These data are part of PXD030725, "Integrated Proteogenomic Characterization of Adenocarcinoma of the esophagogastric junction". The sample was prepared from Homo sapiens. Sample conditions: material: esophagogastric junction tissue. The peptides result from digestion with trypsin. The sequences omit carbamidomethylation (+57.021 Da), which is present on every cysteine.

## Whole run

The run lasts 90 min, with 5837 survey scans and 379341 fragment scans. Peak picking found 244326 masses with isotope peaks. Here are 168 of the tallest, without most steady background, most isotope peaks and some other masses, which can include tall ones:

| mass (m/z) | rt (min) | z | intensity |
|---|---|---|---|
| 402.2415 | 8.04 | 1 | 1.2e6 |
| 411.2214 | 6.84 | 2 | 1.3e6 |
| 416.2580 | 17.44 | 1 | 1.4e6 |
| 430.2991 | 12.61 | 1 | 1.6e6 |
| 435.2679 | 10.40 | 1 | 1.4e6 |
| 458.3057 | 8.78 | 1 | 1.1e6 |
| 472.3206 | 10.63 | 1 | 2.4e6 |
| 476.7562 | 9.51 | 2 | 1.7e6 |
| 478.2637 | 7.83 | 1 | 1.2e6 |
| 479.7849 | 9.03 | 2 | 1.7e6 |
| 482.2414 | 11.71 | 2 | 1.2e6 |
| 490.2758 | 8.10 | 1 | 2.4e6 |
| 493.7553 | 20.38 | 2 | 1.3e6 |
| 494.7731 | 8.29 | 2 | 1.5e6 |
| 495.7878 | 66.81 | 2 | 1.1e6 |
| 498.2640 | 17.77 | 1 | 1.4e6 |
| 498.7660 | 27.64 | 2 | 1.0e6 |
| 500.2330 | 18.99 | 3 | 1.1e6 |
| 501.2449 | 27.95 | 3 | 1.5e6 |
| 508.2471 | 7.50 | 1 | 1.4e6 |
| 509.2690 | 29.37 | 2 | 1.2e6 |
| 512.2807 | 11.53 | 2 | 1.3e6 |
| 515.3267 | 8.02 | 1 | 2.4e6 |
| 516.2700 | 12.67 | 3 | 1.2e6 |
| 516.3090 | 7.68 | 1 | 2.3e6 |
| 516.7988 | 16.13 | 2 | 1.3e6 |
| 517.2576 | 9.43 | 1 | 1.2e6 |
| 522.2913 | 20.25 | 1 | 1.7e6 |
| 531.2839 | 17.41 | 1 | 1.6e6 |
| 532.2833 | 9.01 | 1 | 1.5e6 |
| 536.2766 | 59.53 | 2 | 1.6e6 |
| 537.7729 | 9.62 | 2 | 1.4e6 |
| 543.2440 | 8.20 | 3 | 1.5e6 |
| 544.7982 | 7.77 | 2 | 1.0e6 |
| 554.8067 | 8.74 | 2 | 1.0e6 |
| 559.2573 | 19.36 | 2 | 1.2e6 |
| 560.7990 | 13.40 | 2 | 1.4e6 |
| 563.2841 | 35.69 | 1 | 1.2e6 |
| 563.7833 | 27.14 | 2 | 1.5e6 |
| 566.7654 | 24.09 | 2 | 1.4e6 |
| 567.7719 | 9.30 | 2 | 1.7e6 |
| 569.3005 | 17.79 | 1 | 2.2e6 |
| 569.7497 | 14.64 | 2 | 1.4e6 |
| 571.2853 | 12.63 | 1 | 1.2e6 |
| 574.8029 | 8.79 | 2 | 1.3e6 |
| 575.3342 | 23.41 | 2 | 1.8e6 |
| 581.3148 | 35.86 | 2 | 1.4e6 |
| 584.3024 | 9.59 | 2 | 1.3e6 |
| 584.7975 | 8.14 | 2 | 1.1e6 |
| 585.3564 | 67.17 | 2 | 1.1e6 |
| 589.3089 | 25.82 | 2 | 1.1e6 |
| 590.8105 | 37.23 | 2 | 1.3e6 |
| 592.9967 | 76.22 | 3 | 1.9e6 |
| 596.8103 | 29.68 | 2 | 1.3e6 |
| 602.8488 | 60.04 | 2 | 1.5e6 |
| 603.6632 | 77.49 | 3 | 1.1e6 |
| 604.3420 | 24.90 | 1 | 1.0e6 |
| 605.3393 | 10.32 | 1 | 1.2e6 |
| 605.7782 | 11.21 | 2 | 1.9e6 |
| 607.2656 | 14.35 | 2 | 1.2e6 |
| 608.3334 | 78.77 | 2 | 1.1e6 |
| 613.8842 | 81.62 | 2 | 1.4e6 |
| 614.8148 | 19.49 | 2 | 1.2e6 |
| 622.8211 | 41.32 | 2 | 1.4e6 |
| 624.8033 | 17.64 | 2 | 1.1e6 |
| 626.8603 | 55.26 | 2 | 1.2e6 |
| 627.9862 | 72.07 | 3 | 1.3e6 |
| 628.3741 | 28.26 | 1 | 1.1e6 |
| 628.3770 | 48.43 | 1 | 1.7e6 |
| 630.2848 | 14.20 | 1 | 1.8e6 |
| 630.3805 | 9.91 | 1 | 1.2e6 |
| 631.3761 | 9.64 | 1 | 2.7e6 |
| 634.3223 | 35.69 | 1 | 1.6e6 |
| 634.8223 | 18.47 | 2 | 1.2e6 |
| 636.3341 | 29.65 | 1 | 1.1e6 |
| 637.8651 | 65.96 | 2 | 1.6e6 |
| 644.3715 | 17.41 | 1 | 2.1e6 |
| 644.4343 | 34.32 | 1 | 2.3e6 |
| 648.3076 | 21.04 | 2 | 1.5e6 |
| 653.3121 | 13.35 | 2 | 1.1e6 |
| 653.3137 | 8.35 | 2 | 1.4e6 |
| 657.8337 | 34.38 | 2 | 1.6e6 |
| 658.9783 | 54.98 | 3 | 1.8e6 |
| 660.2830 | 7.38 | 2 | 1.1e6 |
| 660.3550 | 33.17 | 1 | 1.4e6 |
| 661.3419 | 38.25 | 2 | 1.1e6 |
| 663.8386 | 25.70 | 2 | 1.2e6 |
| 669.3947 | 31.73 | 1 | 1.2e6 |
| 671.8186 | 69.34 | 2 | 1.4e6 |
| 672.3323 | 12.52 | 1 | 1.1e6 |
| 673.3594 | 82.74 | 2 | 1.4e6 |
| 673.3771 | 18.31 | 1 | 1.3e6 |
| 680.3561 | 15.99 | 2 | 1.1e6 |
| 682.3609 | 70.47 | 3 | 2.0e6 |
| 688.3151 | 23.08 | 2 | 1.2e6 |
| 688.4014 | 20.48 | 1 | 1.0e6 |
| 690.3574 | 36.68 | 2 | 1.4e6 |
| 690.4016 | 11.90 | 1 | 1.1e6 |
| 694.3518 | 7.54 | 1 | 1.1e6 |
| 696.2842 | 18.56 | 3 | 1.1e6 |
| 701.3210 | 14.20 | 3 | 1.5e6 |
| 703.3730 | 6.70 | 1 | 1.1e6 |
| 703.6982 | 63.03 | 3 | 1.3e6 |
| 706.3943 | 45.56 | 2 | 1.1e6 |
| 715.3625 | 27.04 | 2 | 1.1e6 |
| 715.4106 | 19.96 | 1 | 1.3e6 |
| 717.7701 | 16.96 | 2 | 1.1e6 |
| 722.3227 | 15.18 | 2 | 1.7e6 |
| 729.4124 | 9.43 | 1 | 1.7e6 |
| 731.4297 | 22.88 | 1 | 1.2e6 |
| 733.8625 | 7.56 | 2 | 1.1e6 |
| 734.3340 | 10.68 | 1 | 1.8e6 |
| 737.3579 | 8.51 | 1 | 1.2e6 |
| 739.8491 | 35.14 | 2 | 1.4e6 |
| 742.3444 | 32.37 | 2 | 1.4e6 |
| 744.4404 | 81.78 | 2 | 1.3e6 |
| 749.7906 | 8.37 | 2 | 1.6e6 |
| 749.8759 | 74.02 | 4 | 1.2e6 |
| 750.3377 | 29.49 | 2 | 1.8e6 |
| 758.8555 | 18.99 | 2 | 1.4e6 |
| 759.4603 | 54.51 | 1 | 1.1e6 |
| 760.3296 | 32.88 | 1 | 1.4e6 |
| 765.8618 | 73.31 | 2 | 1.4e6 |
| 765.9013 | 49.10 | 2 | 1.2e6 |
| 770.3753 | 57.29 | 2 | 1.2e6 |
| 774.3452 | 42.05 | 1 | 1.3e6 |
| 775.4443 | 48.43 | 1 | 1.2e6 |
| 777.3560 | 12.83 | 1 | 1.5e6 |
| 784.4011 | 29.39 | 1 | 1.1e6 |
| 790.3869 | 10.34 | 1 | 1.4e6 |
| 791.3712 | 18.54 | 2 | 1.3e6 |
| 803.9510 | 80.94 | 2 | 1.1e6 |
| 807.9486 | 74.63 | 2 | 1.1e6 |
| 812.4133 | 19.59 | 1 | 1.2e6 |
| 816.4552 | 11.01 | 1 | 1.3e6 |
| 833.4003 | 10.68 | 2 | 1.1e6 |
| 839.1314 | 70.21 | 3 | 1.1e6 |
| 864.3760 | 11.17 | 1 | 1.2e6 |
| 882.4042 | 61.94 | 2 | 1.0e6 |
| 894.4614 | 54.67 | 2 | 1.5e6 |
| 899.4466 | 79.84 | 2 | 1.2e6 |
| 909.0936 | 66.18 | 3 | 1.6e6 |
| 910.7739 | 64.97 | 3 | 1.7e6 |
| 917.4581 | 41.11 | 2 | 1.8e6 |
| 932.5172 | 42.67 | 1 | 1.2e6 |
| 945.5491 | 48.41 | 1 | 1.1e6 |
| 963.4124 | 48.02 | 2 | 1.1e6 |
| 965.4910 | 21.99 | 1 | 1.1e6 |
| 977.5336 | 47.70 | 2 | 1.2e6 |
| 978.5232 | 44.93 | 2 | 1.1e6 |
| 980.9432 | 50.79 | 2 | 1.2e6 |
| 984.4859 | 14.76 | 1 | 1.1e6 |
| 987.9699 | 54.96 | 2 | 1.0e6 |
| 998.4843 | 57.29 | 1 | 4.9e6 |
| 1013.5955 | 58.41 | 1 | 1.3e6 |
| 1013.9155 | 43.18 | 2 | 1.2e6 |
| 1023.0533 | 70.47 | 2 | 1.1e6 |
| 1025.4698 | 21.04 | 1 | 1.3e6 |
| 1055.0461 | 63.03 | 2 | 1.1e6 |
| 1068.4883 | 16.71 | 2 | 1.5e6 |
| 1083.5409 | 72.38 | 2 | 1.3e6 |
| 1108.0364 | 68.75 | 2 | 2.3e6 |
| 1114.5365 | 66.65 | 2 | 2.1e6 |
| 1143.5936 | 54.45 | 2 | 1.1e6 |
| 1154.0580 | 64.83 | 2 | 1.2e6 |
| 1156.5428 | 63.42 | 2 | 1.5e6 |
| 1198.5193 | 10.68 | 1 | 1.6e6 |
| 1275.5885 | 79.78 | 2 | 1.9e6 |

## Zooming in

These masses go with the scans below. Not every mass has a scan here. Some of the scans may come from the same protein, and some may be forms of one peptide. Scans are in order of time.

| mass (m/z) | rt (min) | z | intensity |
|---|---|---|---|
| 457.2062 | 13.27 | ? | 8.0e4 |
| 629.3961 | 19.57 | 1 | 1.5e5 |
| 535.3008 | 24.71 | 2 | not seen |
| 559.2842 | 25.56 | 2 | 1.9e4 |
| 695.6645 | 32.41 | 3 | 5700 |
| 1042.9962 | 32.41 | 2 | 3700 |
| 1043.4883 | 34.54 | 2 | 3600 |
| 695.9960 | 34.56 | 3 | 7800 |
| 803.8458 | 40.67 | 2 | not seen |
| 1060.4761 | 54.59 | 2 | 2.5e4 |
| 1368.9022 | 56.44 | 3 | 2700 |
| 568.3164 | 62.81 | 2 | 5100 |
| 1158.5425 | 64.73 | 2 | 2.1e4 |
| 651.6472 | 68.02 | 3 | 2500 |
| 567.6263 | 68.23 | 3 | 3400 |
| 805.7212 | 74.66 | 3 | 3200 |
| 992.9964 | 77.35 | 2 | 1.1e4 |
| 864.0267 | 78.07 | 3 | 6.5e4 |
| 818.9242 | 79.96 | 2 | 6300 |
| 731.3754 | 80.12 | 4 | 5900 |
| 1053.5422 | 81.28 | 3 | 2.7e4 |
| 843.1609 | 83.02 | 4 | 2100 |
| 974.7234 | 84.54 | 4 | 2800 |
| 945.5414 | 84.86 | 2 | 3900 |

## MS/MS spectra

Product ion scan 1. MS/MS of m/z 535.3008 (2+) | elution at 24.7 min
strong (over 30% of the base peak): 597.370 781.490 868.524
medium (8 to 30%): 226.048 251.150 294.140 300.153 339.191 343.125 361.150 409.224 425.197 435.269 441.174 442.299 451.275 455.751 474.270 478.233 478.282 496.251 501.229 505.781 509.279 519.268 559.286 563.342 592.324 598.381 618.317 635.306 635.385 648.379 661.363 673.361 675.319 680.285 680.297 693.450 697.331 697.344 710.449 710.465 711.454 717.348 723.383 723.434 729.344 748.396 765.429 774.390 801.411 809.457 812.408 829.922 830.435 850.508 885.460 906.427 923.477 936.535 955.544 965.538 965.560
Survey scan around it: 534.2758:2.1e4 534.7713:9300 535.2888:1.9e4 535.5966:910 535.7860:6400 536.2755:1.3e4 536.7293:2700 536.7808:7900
Best candidate: NSSALHSLLK [almost certain]
Source protein: Protein virilizer homolog (VIRMA, Q69YN4)
Interpreted peaks: y5 at 597.370, y6 at 710.449, y7 at 781.490, y8 at 868.524, y9 at 955.544, y9²⁺ at 478.282, b7 at 697.331, b9 at 923.477, y4-H2O at 442.299, y8-H2O at 850.508, b4-NH3 at 343.125, b7-NH3 at 680.297

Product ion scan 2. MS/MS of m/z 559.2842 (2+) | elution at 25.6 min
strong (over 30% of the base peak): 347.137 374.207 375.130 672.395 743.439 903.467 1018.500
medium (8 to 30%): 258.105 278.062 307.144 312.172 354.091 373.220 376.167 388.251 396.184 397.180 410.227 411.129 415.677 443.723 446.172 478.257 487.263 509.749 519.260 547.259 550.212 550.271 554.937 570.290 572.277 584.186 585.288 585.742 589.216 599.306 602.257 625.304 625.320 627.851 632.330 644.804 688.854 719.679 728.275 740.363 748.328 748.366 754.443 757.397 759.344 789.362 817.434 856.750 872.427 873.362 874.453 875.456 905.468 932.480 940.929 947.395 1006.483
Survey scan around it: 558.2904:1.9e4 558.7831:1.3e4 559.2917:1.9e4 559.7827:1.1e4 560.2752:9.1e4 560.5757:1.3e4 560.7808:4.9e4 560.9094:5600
Best candidate: VDCANGIGALK [almost certain]
Source protein: Phosphoacetylglucosamine mutase (PGM3, O95394)
Interpreted peaks: y4 at 388.251, y7 at 672.395, y8 at 743.439, y9 at 903.467, y10 at 1018.500, y10²⁺ at 509.749, b3 at 375.130, b4 at 446.172, y9-NH3²⁺ at 443.723, a3 at 347.137, parent-H2O²⁺ at 550.271

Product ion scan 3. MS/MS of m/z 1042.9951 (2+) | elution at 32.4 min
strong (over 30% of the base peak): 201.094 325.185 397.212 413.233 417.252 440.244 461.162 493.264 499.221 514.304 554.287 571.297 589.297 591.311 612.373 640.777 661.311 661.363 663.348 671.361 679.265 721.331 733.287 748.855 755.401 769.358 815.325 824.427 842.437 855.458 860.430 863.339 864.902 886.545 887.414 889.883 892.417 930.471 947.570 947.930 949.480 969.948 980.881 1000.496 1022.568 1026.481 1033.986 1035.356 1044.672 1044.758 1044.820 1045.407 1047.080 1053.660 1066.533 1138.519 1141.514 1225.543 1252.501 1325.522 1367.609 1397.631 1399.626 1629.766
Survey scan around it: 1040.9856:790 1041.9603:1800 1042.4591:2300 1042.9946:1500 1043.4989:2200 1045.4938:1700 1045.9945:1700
Best candidate: STIGVMVTASHNPEEDNGVK [highly likely]
Source protein: Phosphoacetylglucosamine mutase (PGM3, O95394)
Interpreted peaks: y4 at 417.252, y6 at 661.311, y8 at 887.414, y10 at 1138.519, y11 at 1225.543, y13 at 1397.631, y14²⁺ at 748.855, y17²⁺ at 892.417, b6 at 589.297, b19²⁺ at 969.948, b5-H2O at 440.244, b6-H2O at 571.297, b9-H2O at 842.437, b11-H2O at 1066.533, parent-H2O²⁺ at 1033.986

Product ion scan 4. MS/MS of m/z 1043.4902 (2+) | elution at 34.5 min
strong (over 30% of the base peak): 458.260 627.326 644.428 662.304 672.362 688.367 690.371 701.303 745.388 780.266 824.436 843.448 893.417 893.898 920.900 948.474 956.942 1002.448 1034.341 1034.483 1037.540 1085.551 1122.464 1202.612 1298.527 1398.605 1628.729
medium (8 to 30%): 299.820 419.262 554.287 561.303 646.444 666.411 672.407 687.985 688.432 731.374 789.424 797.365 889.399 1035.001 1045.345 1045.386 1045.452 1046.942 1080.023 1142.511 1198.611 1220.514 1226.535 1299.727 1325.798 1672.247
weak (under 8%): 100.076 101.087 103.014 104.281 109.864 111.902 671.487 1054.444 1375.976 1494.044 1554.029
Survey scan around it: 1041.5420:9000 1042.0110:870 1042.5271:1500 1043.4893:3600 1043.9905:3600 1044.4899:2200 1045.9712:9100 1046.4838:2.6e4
Best candidate: not identified

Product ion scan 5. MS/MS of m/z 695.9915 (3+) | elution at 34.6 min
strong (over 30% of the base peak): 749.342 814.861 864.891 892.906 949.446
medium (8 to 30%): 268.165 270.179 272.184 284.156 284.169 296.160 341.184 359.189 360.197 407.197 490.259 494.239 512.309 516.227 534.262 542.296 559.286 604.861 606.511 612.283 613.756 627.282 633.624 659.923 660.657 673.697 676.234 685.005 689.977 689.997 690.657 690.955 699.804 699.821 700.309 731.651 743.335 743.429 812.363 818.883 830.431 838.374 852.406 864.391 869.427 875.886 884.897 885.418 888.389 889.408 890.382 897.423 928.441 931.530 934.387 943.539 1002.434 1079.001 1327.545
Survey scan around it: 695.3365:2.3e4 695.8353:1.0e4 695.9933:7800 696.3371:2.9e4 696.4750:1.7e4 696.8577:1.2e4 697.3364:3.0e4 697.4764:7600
Against scan 3, this peptide measures about 0.98 Da heavier. Moved by the same mass, divided by the ion's charge: scan 3's y8 to 888.389, y14²⁺ to 749.342, y17²⁺ to 892.906.
Best candidate: STIGVMVTASHNPEEDN(+0.98)GVK [more likely than not]
Source protein: Phosphoacetylglucosamine mutase (PGM3, O95394), if the peptide is right
Interpreted peaks: y8 at 888.389, y9 at 1002.434, y11²⁺ at 613.756, y13²⁺ at 699.804, y14²⁺ at 749.342, y15²⁺ at 814.861, y16²⁺ at 864.391, y17²⁺ at 892.906, y18²⁺ at 949.446, b4 at 359.189, y5-NH3 at 516.227, b3-H2O at 284.156, b4-H2O at 341.184, parent-H2O³⁺ at 689.997, IGV internal at 270.179, y16²⁺ M+1 at 864.891

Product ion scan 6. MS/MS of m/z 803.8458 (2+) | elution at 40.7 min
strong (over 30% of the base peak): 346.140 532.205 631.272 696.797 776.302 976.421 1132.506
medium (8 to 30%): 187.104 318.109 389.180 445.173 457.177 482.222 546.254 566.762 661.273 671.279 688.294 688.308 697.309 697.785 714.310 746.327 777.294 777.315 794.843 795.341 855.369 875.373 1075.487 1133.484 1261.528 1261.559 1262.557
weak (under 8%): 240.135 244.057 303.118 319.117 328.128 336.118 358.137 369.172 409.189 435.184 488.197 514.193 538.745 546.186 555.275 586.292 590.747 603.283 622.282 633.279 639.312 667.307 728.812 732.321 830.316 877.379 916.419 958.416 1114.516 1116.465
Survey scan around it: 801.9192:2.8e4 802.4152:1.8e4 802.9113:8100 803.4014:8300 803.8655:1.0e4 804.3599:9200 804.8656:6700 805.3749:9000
Best candidate: DVMEGVTVDDHMMK [almost certain]
Source protein: DBIRD complex subunit ZNF326 (ZNF326, Q5BKZ1)
Interpreted peaks: y3 at 409.189, y4 at 546.254, y5 at 661.273, y6 at 776.302, y7 at 875.373, y8 at 976.421, y9 at 1075.487, y10 at 1132.506, y10²⁺ at 566.762, y11 at 1261.559, y12²⁺ at 696.797, y13²⁺ at 746.327, b3 at 346.140, b5 at 532.205, b6 at 631.272, b7 at 732.321, y8-H2O at 958.416, y11-H2O²⁺ at 622.282, y12-NH3²⁺ at 688.294, b3-H2O at 328.128, b4-H2O at 457.177, b5-H2O at 514.193, b7-H2O at 714.310, b11-H2O²⁺ at 590.747, a2 at 187.104, parent-H2O²⁺ at 794.843, parent-NH3²⁺ at 795.341, MEG internal at 318.109, y11 M+1 at 1262.557

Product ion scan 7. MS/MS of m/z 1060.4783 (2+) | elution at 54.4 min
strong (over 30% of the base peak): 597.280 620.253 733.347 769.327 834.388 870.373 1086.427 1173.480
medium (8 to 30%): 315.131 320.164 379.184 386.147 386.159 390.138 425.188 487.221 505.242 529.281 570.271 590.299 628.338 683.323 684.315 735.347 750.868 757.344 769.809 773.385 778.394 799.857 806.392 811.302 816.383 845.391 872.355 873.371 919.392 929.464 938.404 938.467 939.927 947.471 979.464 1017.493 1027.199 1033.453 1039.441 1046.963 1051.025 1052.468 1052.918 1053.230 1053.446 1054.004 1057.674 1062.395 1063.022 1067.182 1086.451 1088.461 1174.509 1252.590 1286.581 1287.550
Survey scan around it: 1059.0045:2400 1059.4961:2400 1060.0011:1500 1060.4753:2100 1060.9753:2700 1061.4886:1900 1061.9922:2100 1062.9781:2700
Best candidate: FVEEDLTLSSETGDYCVR [highly likely]
Source protein: Cytochrome P450 7B1 (CYP7B1, O75881)
Interpreted peaks: y4 at 597.280, y6 at 769.327, y7 at 870.373, y9 at 1086.451, y10 at 1173.480, y11 at 1286.581, b5 at 620.253, b6 at 733.347, b7 at 834.388, b8 at 947.471, y14-NH3²⁺ at 799.857, b4-H2O at 487.221, b7-H2O at 816.383, b8-H2O at 929.464, a7 at 806.392

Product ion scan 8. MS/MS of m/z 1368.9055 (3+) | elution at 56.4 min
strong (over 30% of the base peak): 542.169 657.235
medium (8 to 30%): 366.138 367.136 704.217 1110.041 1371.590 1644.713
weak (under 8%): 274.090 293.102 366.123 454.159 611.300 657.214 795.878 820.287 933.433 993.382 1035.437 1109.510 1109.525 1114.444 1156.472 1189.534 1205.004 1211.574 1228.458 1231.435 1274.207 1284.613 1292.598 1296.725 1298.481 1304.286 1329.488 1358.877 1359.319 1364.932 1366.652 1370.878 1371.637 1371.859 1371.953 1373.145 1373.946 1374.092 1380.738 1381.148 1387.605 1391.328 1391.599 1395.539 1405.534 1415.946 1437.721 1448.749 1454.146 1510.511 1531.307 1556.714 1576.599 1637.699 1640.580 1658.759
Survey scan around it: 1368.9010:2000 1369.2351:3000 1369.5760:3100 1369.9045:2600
Best candidate: not identified

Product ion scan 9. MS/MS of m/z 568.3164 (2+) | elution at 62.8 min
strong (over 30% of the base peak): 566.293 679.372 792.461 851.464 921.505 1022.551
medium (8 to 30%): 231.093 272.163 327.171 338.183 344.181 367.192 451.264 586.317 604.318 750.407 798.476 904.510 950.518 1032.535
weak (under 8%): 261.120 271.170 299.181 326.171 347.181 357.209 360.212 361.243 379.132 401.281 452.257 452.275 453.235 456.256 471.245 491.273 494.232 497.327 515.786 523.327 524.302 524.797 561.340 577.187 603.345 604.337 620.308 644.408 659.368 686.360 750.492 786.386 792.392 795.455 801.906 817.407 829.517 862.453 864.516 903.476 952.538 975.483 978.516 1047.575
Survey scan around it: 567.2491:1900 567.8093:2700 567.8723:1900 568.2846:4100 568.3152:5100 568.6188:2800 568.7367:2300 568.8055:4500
Best candidate: LTELLDLYR [almost certain]
Source protein: Protein virilizer homolog (VIRMA, Q69YN4)
Interpreted peaks: y2 at 338.183, y3 at 451.264, y4 at 566.293, y5 at 679.372, y6 at 792.461, y7 at 921.505, y8 at 1022.551, b3 at 344.181, b3-H2O at 326.171, ELLD internal at 471.245

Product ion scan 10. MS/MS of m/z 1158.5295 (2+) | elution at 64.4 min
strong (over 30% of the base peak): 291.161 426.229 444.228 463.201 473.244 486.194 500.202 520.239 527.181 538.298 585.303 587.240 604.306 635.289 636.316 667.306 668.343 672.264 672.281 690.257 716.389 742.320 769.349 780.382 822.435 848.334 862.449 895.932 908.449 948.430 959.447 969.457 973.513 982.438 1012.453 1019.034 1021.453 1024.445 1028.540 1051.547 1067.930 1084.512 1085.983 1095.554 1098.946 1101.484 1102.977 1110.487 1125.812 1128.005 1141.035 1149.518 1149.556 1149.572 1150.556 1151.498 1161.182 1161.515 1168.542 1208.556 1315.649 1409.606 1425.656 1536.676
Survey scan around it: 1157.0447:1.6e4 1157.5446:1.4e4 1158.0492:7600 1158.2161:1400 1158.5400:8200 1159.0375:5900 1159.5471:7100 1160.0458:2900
Best candidate: EMEHYFSQGLSVQLFNDGSK [highly likely]
Source protein: Phosphoacetylglucosamine mutase (PGM3, O95394)
Interpreted peaks: y3 at 291.161, y5 at 520.239, y6 at 667.306, y7 at 780.382, y8 at 908.449, b4 at 527.181, b5 at 690.257, b13 at 1536.676, parent-H2O²⁺ at 1149.518

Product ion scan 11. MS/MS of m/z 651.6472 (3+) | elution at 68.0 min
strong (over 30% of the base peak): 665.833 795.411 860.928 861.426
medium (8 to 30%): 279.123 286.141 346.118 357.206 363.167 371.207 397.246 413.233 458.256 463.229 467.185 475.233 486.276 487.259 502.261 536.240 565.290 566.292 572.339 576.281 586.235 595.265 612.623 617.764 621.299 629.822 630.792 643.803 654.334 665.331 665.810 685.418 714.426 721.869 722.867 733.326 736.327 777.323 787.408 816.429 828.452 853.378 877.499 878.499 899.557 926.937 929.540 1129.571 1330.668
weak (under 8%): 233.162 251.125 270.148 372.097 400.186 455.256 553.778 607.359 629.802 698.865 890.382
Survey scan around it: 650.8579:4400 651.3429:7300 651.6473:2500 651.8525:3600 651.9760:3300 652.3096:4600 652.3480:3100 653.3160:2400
Best candidate: TMMFLAEHDYGLFHLK [almost certain]
Source protein: Protein virilizer homolog (VIRMA, Q69YN4)
Interpreted peaks: y6 at 714.426, y7 at 877.499, y9 at 1129.571, y9²⁺ at 565.290, y10²⁺ at 629.822, y11²⁺ at 665.331, y12²⁺ at 721.869, y13²⁺ at 795.411, y14²⁺ at 860.928, y10-NH3²⁺ at 621.299, y11²⁺ M+1 at 665.833, y14²⁺ M+1 at 861.426

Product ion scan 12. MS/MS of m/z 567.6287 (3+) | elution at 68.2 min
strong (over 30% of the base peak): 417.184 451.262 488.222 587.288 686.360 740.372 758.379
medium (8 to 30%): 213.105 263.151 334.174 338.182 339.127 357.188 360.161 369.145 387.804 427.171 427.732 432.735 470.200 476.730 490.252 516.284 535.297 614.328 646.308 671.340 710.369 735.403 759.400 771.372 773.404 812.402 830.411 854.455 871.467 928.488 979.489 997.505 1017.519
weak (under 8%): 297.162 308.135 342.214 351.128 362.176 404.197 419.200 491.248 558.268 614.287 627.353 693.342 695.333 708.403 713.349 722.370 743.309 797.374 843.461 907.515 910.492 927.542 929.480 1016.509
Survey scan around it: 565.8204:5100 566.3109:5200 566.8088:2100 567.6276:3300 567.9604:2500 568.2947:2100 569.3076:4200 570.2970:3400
Best candidate: HSILYGSLGSVVAGFGH [almost certain]
Source protein: Cytochrome c oxidase assembly protein COX20, mitochondrial (COX20, Q5RI15)
Interpreted peaks: y3 at 360.161, y4 at 417.184, y5 at 488.222, y6 at 587.288, y7 at 686.360, y8 at 773.404, y9 at 830.411, b3 at 338.182, b4 at 451.262, b5 at 614.328, b6 at 671.340, b7 at 758.379, b8 at 871.467, b9 at 928.488, y9-H2O at 812.402, b7-H2O at 740.372, b9-H2O at 910.492, b10-H2O at 997.505, a8 at 843.461, LYG internal at 334.174

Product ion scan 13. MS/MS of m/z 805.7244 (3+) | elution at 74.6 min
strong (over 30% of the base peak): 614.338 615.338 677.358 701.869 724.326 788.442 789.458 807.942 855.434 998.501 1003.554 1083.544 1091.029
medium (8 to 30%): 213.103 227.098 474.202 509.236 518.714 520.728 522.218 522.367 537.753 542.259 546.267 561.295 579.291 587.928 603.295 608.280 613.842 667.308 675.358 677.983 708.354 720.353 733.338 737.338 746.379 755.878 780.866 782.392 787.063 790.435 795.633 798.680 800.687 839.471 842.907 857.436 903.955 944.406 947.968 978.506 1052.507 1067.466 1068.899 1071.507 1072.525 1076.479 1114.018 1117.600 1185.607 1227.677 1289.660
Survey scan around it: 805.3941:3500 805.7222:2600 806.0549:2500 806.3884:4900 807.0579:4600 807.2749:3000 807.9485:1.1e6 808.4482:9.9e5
Best candidate: AYGETSPHTFQLDLFFNNVSK [highly likely]
Source protein: Protein virilizer homolog (VIRMA, Q69YN4)
Interpreted peaks: y5 at 561.295, y7 at 855.434, y9 at 1083.544, y15²⁺ at 903.955, y19²⁺ at 1091.029, b5 at 522.218, b9 at 944.406, b13²⁺ at 724.326, b14²⁺ at 780.866

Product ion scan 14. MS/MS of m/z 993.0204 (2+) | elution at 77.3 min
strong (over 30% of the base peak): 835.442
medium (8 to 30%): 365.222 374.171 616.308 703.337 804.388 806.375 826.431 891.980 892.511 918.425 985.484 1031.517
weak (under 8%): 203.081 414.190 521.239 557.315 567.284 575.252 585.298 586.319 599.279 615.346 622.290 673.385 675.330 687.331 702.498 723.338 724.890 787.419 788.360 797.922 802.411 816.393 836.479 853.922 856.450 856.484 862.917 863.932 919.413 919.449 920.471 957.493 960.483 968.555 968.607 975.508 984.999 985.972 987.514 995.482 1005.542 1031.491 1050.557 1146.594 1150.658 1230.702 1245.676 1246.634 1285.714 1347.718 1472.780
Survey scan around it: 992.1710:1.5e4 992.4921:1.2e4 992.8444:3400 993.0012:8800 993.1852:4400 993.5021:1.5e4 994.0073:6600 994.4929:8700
Best candidate: unidentified

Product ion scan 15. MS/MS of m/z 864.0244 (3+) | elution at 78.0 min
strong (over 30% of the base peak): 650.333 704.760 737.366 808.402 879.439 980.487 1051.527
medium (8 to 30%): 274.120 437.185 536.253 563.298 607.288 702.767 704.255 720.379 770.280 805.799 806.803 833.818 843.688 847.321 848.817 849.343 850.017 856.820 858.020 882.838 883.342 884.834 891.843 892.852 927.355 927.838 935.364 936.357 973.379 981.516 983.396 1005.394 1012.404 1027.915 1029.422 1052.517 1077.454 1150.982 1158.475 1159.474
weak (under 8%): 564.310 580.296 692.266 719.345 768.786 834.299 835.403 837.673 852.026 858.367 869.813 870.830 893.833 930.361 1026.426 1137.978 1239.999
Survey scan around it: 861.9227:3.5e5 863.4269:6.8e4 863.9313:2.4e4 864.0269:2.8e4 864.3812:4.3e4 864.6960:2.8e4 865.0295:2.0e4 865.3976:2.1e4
Best candidate: NTYQGFNGM(+15.99)DRDYGPGSYGGM(+15.99)DR [about even]
Source protein: DBIRD complex subunit ZNF326 (ZNF326, Q5BKZ1), if the peptide is right
Interpreted peaks: y3 at 437.185, y10 at 1012.404, y16²⁺ at 883.342, b9 at 1029.422, b20²⁺ at 1077.454, b21²⁺ at 1150.982, y11-NH3 at 1158.475, y18-NH3²⁺ at 1005.394, b17-NH3²⁺ at 930.361, parent-H2O³⁺ at 858.020

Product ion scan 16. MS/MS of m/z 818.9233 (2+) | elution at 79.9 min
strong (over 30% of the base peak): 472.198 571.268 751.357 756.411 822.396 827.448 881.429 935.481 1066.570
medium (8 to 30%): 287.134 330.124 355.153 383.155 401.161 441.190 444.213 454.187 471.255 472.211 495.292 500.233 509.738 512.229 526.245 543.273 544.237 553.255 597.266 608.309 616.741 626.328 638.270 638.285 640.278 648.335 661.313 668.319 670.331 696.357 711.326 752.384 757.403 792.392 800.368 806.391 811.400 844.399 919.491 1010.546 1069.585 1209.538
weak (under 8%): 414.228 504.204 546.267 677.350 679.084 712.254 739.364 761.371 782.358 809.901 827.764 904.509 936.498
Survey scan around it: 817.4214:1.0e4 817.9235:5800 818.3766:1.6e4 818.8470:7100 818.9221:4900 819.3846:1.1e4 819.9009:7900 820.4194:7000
Best candidate: EEAAAVPAAAPDDLALL [almost certain]
Source protein: Protein LYRIC (MTDH, Q86UE4)
Interpreted peaks: y7 at 756.411, y8 at 827.448, y11 at 1066.570, b3 at 330.124, b4 at 401.161, b5 at 472.198, b6 at 571.268, b7 at 668.319, b8 at 739.364, b10 at 881.429, b4-H2O at 383.155, b5-H2O at 454.187, b6-H2O at 553.255, b9-H2O at 792.392, a6 at 543.273, parent-H2O²⁺ at 809.901, PDDLA internal at 512.229

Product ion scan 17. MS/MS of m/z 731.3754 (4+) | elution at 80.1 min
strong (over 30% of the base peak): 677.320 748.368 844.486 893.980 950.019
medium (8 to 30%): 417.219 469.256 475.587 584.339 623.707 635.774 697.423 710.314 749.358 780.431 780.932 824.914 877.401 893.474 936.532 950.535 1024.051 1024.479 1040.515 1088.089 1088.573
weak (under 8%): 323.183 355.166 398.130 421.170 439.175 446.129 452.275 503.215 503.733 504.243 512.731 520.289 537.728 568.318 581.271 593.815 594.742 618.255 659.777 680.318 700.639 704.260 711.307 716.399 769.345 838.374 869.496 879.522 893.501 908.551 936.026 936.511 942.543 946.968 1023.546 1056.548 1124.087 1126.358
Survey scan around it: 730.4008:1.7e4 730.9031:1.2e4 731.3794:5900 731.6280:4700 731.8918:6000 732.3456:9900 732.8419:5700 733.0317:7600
Best candidate: KGDLVAIFPPVLHGDPEIFEAPEEFR [highly likely]
Source protein: Cytochrome P450 7B1 (CYP7B1, O75881)
Interpreted peaks: y5 at 677.320, y6 at 748.368, y7 at 877.401, y8 at 1024.479, y8²⁺ at 512.731, b6 at 584.339, b7 at 697.423, b8 at 844.486, b15²⁺ at 780.431, b17²⁺ at 893.474, b18²⁺ at 950.019, b19²⁺ at 1023.546, b20²⁺ at 1088.089, y8-H2O²⁺ at 503.733, PEEF internal at 503.215, b15²⁺ M+1 at 780.932, b17²⁺ M+1 at 893.980, b19²⁺ M+1 at 1024.051

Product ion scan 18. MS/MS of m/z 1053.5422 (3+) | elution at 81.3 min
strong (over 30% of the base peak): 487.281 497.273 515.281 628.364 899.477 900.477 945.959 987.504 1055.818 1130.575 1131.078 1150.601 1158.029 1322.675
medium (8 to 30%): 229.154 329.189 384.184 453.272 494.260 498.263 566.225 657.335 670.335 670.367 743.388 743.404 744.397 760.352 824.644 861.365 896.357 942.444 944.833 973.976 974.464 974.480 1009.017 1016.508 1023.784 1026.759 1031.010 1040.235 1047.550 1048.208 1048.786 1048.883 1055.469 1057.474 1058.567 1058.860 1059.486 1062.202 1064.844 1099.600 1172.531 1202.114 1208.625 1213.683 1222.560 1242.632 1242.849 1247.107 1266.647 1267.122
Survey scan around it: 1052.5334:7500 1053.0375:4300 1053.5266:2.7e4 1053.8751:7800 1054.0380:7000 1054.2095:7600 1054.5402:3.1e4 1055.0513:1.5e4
Best candidate: LSQSVIDGVTVLGGQFHDYGLLTTPQLHY [highly likely]
Source protein: Phosphoacetylglucosamine mutase (PGM3, O95394)
Interpreted peaks: y5 at 657.335, y17²⁺ at 973.976, y20²⁺ at 1130.575, y22²⁺ at 1208.625, y24²⁺ at 1322.675, b5 at 515.281, b6 at 628.364, b7 at 743.388, b9 at 899.477, b11 at 1099.600, b19²⁺ at 1009.017, b22²⁺ at 1150.601, b5-H2O at 497.273, b5-NH3 at 498.263, b24-H2O²⁺ at 1242.632, parent-H2O³⁺ at 1047.550, b9 M+1 at 900.477, y17²⁺ M+1 at 974.480, y20²⁺ M+1 at 1131.078

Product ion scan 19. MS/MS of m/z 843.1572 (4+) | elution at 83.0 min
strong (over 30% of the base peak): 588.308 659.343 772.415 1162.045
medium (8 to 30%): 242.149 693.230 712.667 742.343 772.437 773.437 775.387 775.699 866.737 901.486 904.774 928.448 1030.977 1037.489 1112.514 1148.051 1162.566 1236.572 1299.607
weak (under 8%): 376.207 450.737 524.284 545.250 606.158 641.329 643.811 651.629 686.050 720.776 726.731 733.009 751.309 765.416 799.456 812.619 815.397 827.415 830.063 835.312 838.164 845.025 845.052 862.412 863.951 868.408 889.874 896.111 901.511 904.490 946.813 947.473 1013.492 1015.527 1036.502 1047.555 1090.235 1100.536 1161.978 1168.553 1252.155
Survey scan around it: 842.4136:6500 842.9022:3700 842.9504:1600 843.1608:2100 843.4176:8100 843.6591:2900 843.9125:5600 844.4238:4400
Best candidate: VYAEADSQESADHLAHEVSLAVFQLAGGIGER [about even]
Source protein: Phosphoacetylglucosamine mutase (PGM3, O95394), if the peptide is right
Interpreted peaks: y6 at 588.308, y7 at 659.343, y8 at 772.437, y10 at 1047.555, y10²⁺ at 524.284, y30³⁺ at 1036.502, b18³⁺ at 651.629, b21²⁺ at 1112.514, b22²⁺ at 1162.045, b24²⁺ at 1299.607, b24³⁺ at 866.737, y7-H2O at 641.329, QL internal at 242.149

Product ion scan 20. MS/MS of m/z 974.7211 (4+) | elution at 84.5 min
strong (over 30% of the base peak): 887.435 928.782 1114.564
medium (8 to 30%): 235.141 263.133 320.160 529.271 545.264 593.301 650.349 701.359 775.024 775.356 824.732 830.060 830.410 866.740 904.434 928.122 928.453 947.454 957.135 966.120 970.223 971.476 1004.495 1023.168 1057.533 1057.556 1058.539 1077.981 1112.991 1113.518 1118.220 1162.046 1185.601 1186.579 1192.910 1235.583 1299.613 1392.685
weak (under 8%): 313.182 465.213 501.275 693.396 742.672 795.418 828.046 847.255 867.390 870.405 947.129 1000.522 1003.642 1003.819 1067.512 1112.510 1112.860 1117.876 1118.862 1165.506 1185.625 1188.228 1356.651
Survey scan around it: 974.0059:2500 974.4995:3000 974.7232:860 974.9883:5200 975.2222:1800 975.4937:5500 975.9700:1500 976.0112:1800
Best candidate: VYAEADSQESADHLAHEVSLAVFQLAGGIGERPQPGF [highly likely]
Source protein: Phosphoacetylglucosamine mutase (PGM3, O95394)
Interpreted peaks: y3 at 320.160, y5 at 545.264, y6 at 701.359, y7 at 830.410, y8 at 887.435, y9 at 1000.522, y10 at 1057.533, y10²⁺ at 529.271, y11 at 1114.564, y12 at 1185.601, y12²⁺ at 593.301, y34³⁺ at 1188.228, b21²⁺ at 1112.510, b22²⁺ at 1162.046, b22³⁺ at 775.024, b23²⁺ at 1235.583, b24²⁺ at 1299.613, b24³⁺ at 866.740, b25³⁺ at 904.434, b26³⁺ at 928.122, b27³⁺ at 947.129, b28³⁺ at 966.120, b29³⁺ at 1003.819, b32³⁺ at 1117.876, b34³⁺ at 1192.910, y8-NH3 at 870.405, a2 at 235.141, parent-H2O⁴⁺ at 970.223, b22³⁺ M+1 at 775.356, b26³⁺ M+1 at 928.453, b26³⁺ M+2 at 928.782, b32³⁺ M+1 at 1118.220

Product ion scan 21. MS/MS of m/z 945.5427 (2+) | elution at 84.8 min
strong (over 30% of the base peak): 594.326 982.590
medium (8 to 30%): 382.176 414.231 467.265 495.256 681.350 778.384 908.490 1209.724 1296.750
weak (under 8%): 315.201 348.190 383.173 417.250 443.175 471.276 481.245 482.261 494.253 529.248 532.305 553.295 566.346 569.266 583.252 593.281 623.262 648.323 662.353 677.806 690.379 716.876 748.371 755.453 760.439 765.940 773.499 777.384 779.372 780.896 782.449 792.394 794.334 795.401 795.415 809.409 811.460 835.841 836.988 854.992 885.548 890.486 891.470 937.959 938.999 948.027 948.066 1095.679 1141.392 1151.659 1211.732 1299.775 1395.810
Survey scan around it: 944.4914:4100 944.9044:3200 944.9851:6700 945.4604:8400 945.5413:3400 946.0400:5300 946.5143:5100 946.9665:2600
Best candidate: FAYLVSNIPIELLGNVK [almost certain]
Source protein: Cytochrome P450 7B1 (CYP7B1, O75881)
Interpreted peaks: y4 at 417.250, y8 at 885.548, y9 at 982.590, y10 at 1095.679, y11 at 1209.724, y12 at 1296.750, y13 at 1395.810, b3 at 382.176, b4 at 495.256, b5 at 594.326, b6 at 681.350, b7 at 795.401, b8 at 908.490, b7-H2O at 777.384, b7-NH3 at 778.384, b8-H2O at 890.486, b8-NH3 at 891.470, a4 at 467.265, AYL internal at 348.190, LVSN internal at 414.231

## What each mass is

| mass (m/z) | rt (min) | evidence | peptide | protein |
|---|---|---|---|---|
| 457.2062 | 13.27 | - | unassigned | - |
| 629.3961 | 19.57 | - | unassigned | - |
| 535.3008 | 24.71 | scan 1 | NSSALHSLLK | VIRMA |
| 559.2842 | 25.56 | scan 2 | VDCANGIGALK | PGM3 |
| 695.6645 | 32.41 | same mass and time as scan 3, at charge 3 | STIGVMVTASHNPEEDNGVK | PGM3 |
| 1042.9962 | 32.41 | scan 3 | STIGVMVTASHNPEEDNGVK | PGM3 |
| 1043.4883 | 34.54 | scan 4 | unassigned | - |
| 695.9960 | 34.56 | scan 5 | STIGVMVTASHNPEEDN(+0.98)GVK (uncertain) | PGM3, if the peptide is right |
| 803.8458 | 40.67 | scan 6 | DVMEGVTVDDHMMK | ZNF326 |
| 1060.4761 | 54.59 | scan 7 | FVEEDLTLSSETGDYCVR | CYP7B1 |
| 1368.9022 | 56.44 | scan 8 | unassigned | - |
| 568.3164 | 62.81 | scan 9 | LTELLDLYR | VIRMA |
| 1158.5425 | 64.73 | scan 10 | EMEHYFSQGLSVQLFNDGSK | PGM3 |
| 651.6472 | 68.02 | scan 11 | TMMFLAEHDYGLFHLK | VIRMA |
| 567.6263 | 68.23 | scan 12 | HSILYGSLGSVVAGFGH | COX20 |
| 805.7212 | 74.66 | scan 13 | AYGETSPHTFQLDLFFNNVSK | VIRMA |
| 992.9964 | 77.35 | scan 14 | unassigned | - |
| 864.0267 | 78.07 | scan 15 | NTYQGFNGM(+15.99)DRDYGPGSYGGM(+15.99)DR (uncertain) | ZNF326, if the peptide is right |
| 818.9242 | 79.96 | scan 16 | EEAAAVPAAAPDDLALL | MTDH |
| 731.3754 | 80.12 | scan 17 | KGDLVAIFPPVLHGDPEIFEAPEEFR | CYP7B1 |
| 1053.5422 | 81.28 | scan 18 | LSQSVIDGVTVLGGQFHDYGLLTTPQLHY | PGM3 |
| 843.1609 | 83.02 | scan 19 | VYAEADSQESADHLAHEVSLAVFQLAGGIGER (uncertain) | PGM3, if the peptide is right |
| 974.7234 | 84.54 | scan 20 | VYAEADSQESADHLAHEVSLAVFQLAGGIGERPQPGF | PGM3 |
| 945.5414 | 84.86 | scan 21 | FAYLVSNIPIELLGNVK | CYP7B1 |

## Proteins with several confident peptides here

- Scans 1, 9, 11 and 13: 4 peptides of Protein virilizer homolog (VIRMA, Q69YN4). These scans cover residues 58-78, 385-393, 1350-1365 and 1371-1380 of its 1812 residues.
- Scans 2, 3, 10, 18 and 20: 5 peptides of Phosphoacetylglucosamine mutase (PGM3, O95394). These scans cover residues 55-74, 136-164, 210-220, 223-242 and 506-542 of its 542 residues. Scans 5 and 19 may belong here too.
- Scans 7, 17 and 21: 3 peptides of Cytochrome P450 7B1 (CYP7B1, O75881). These scans cover residues 223-239 and 371-414 of its 506 residues.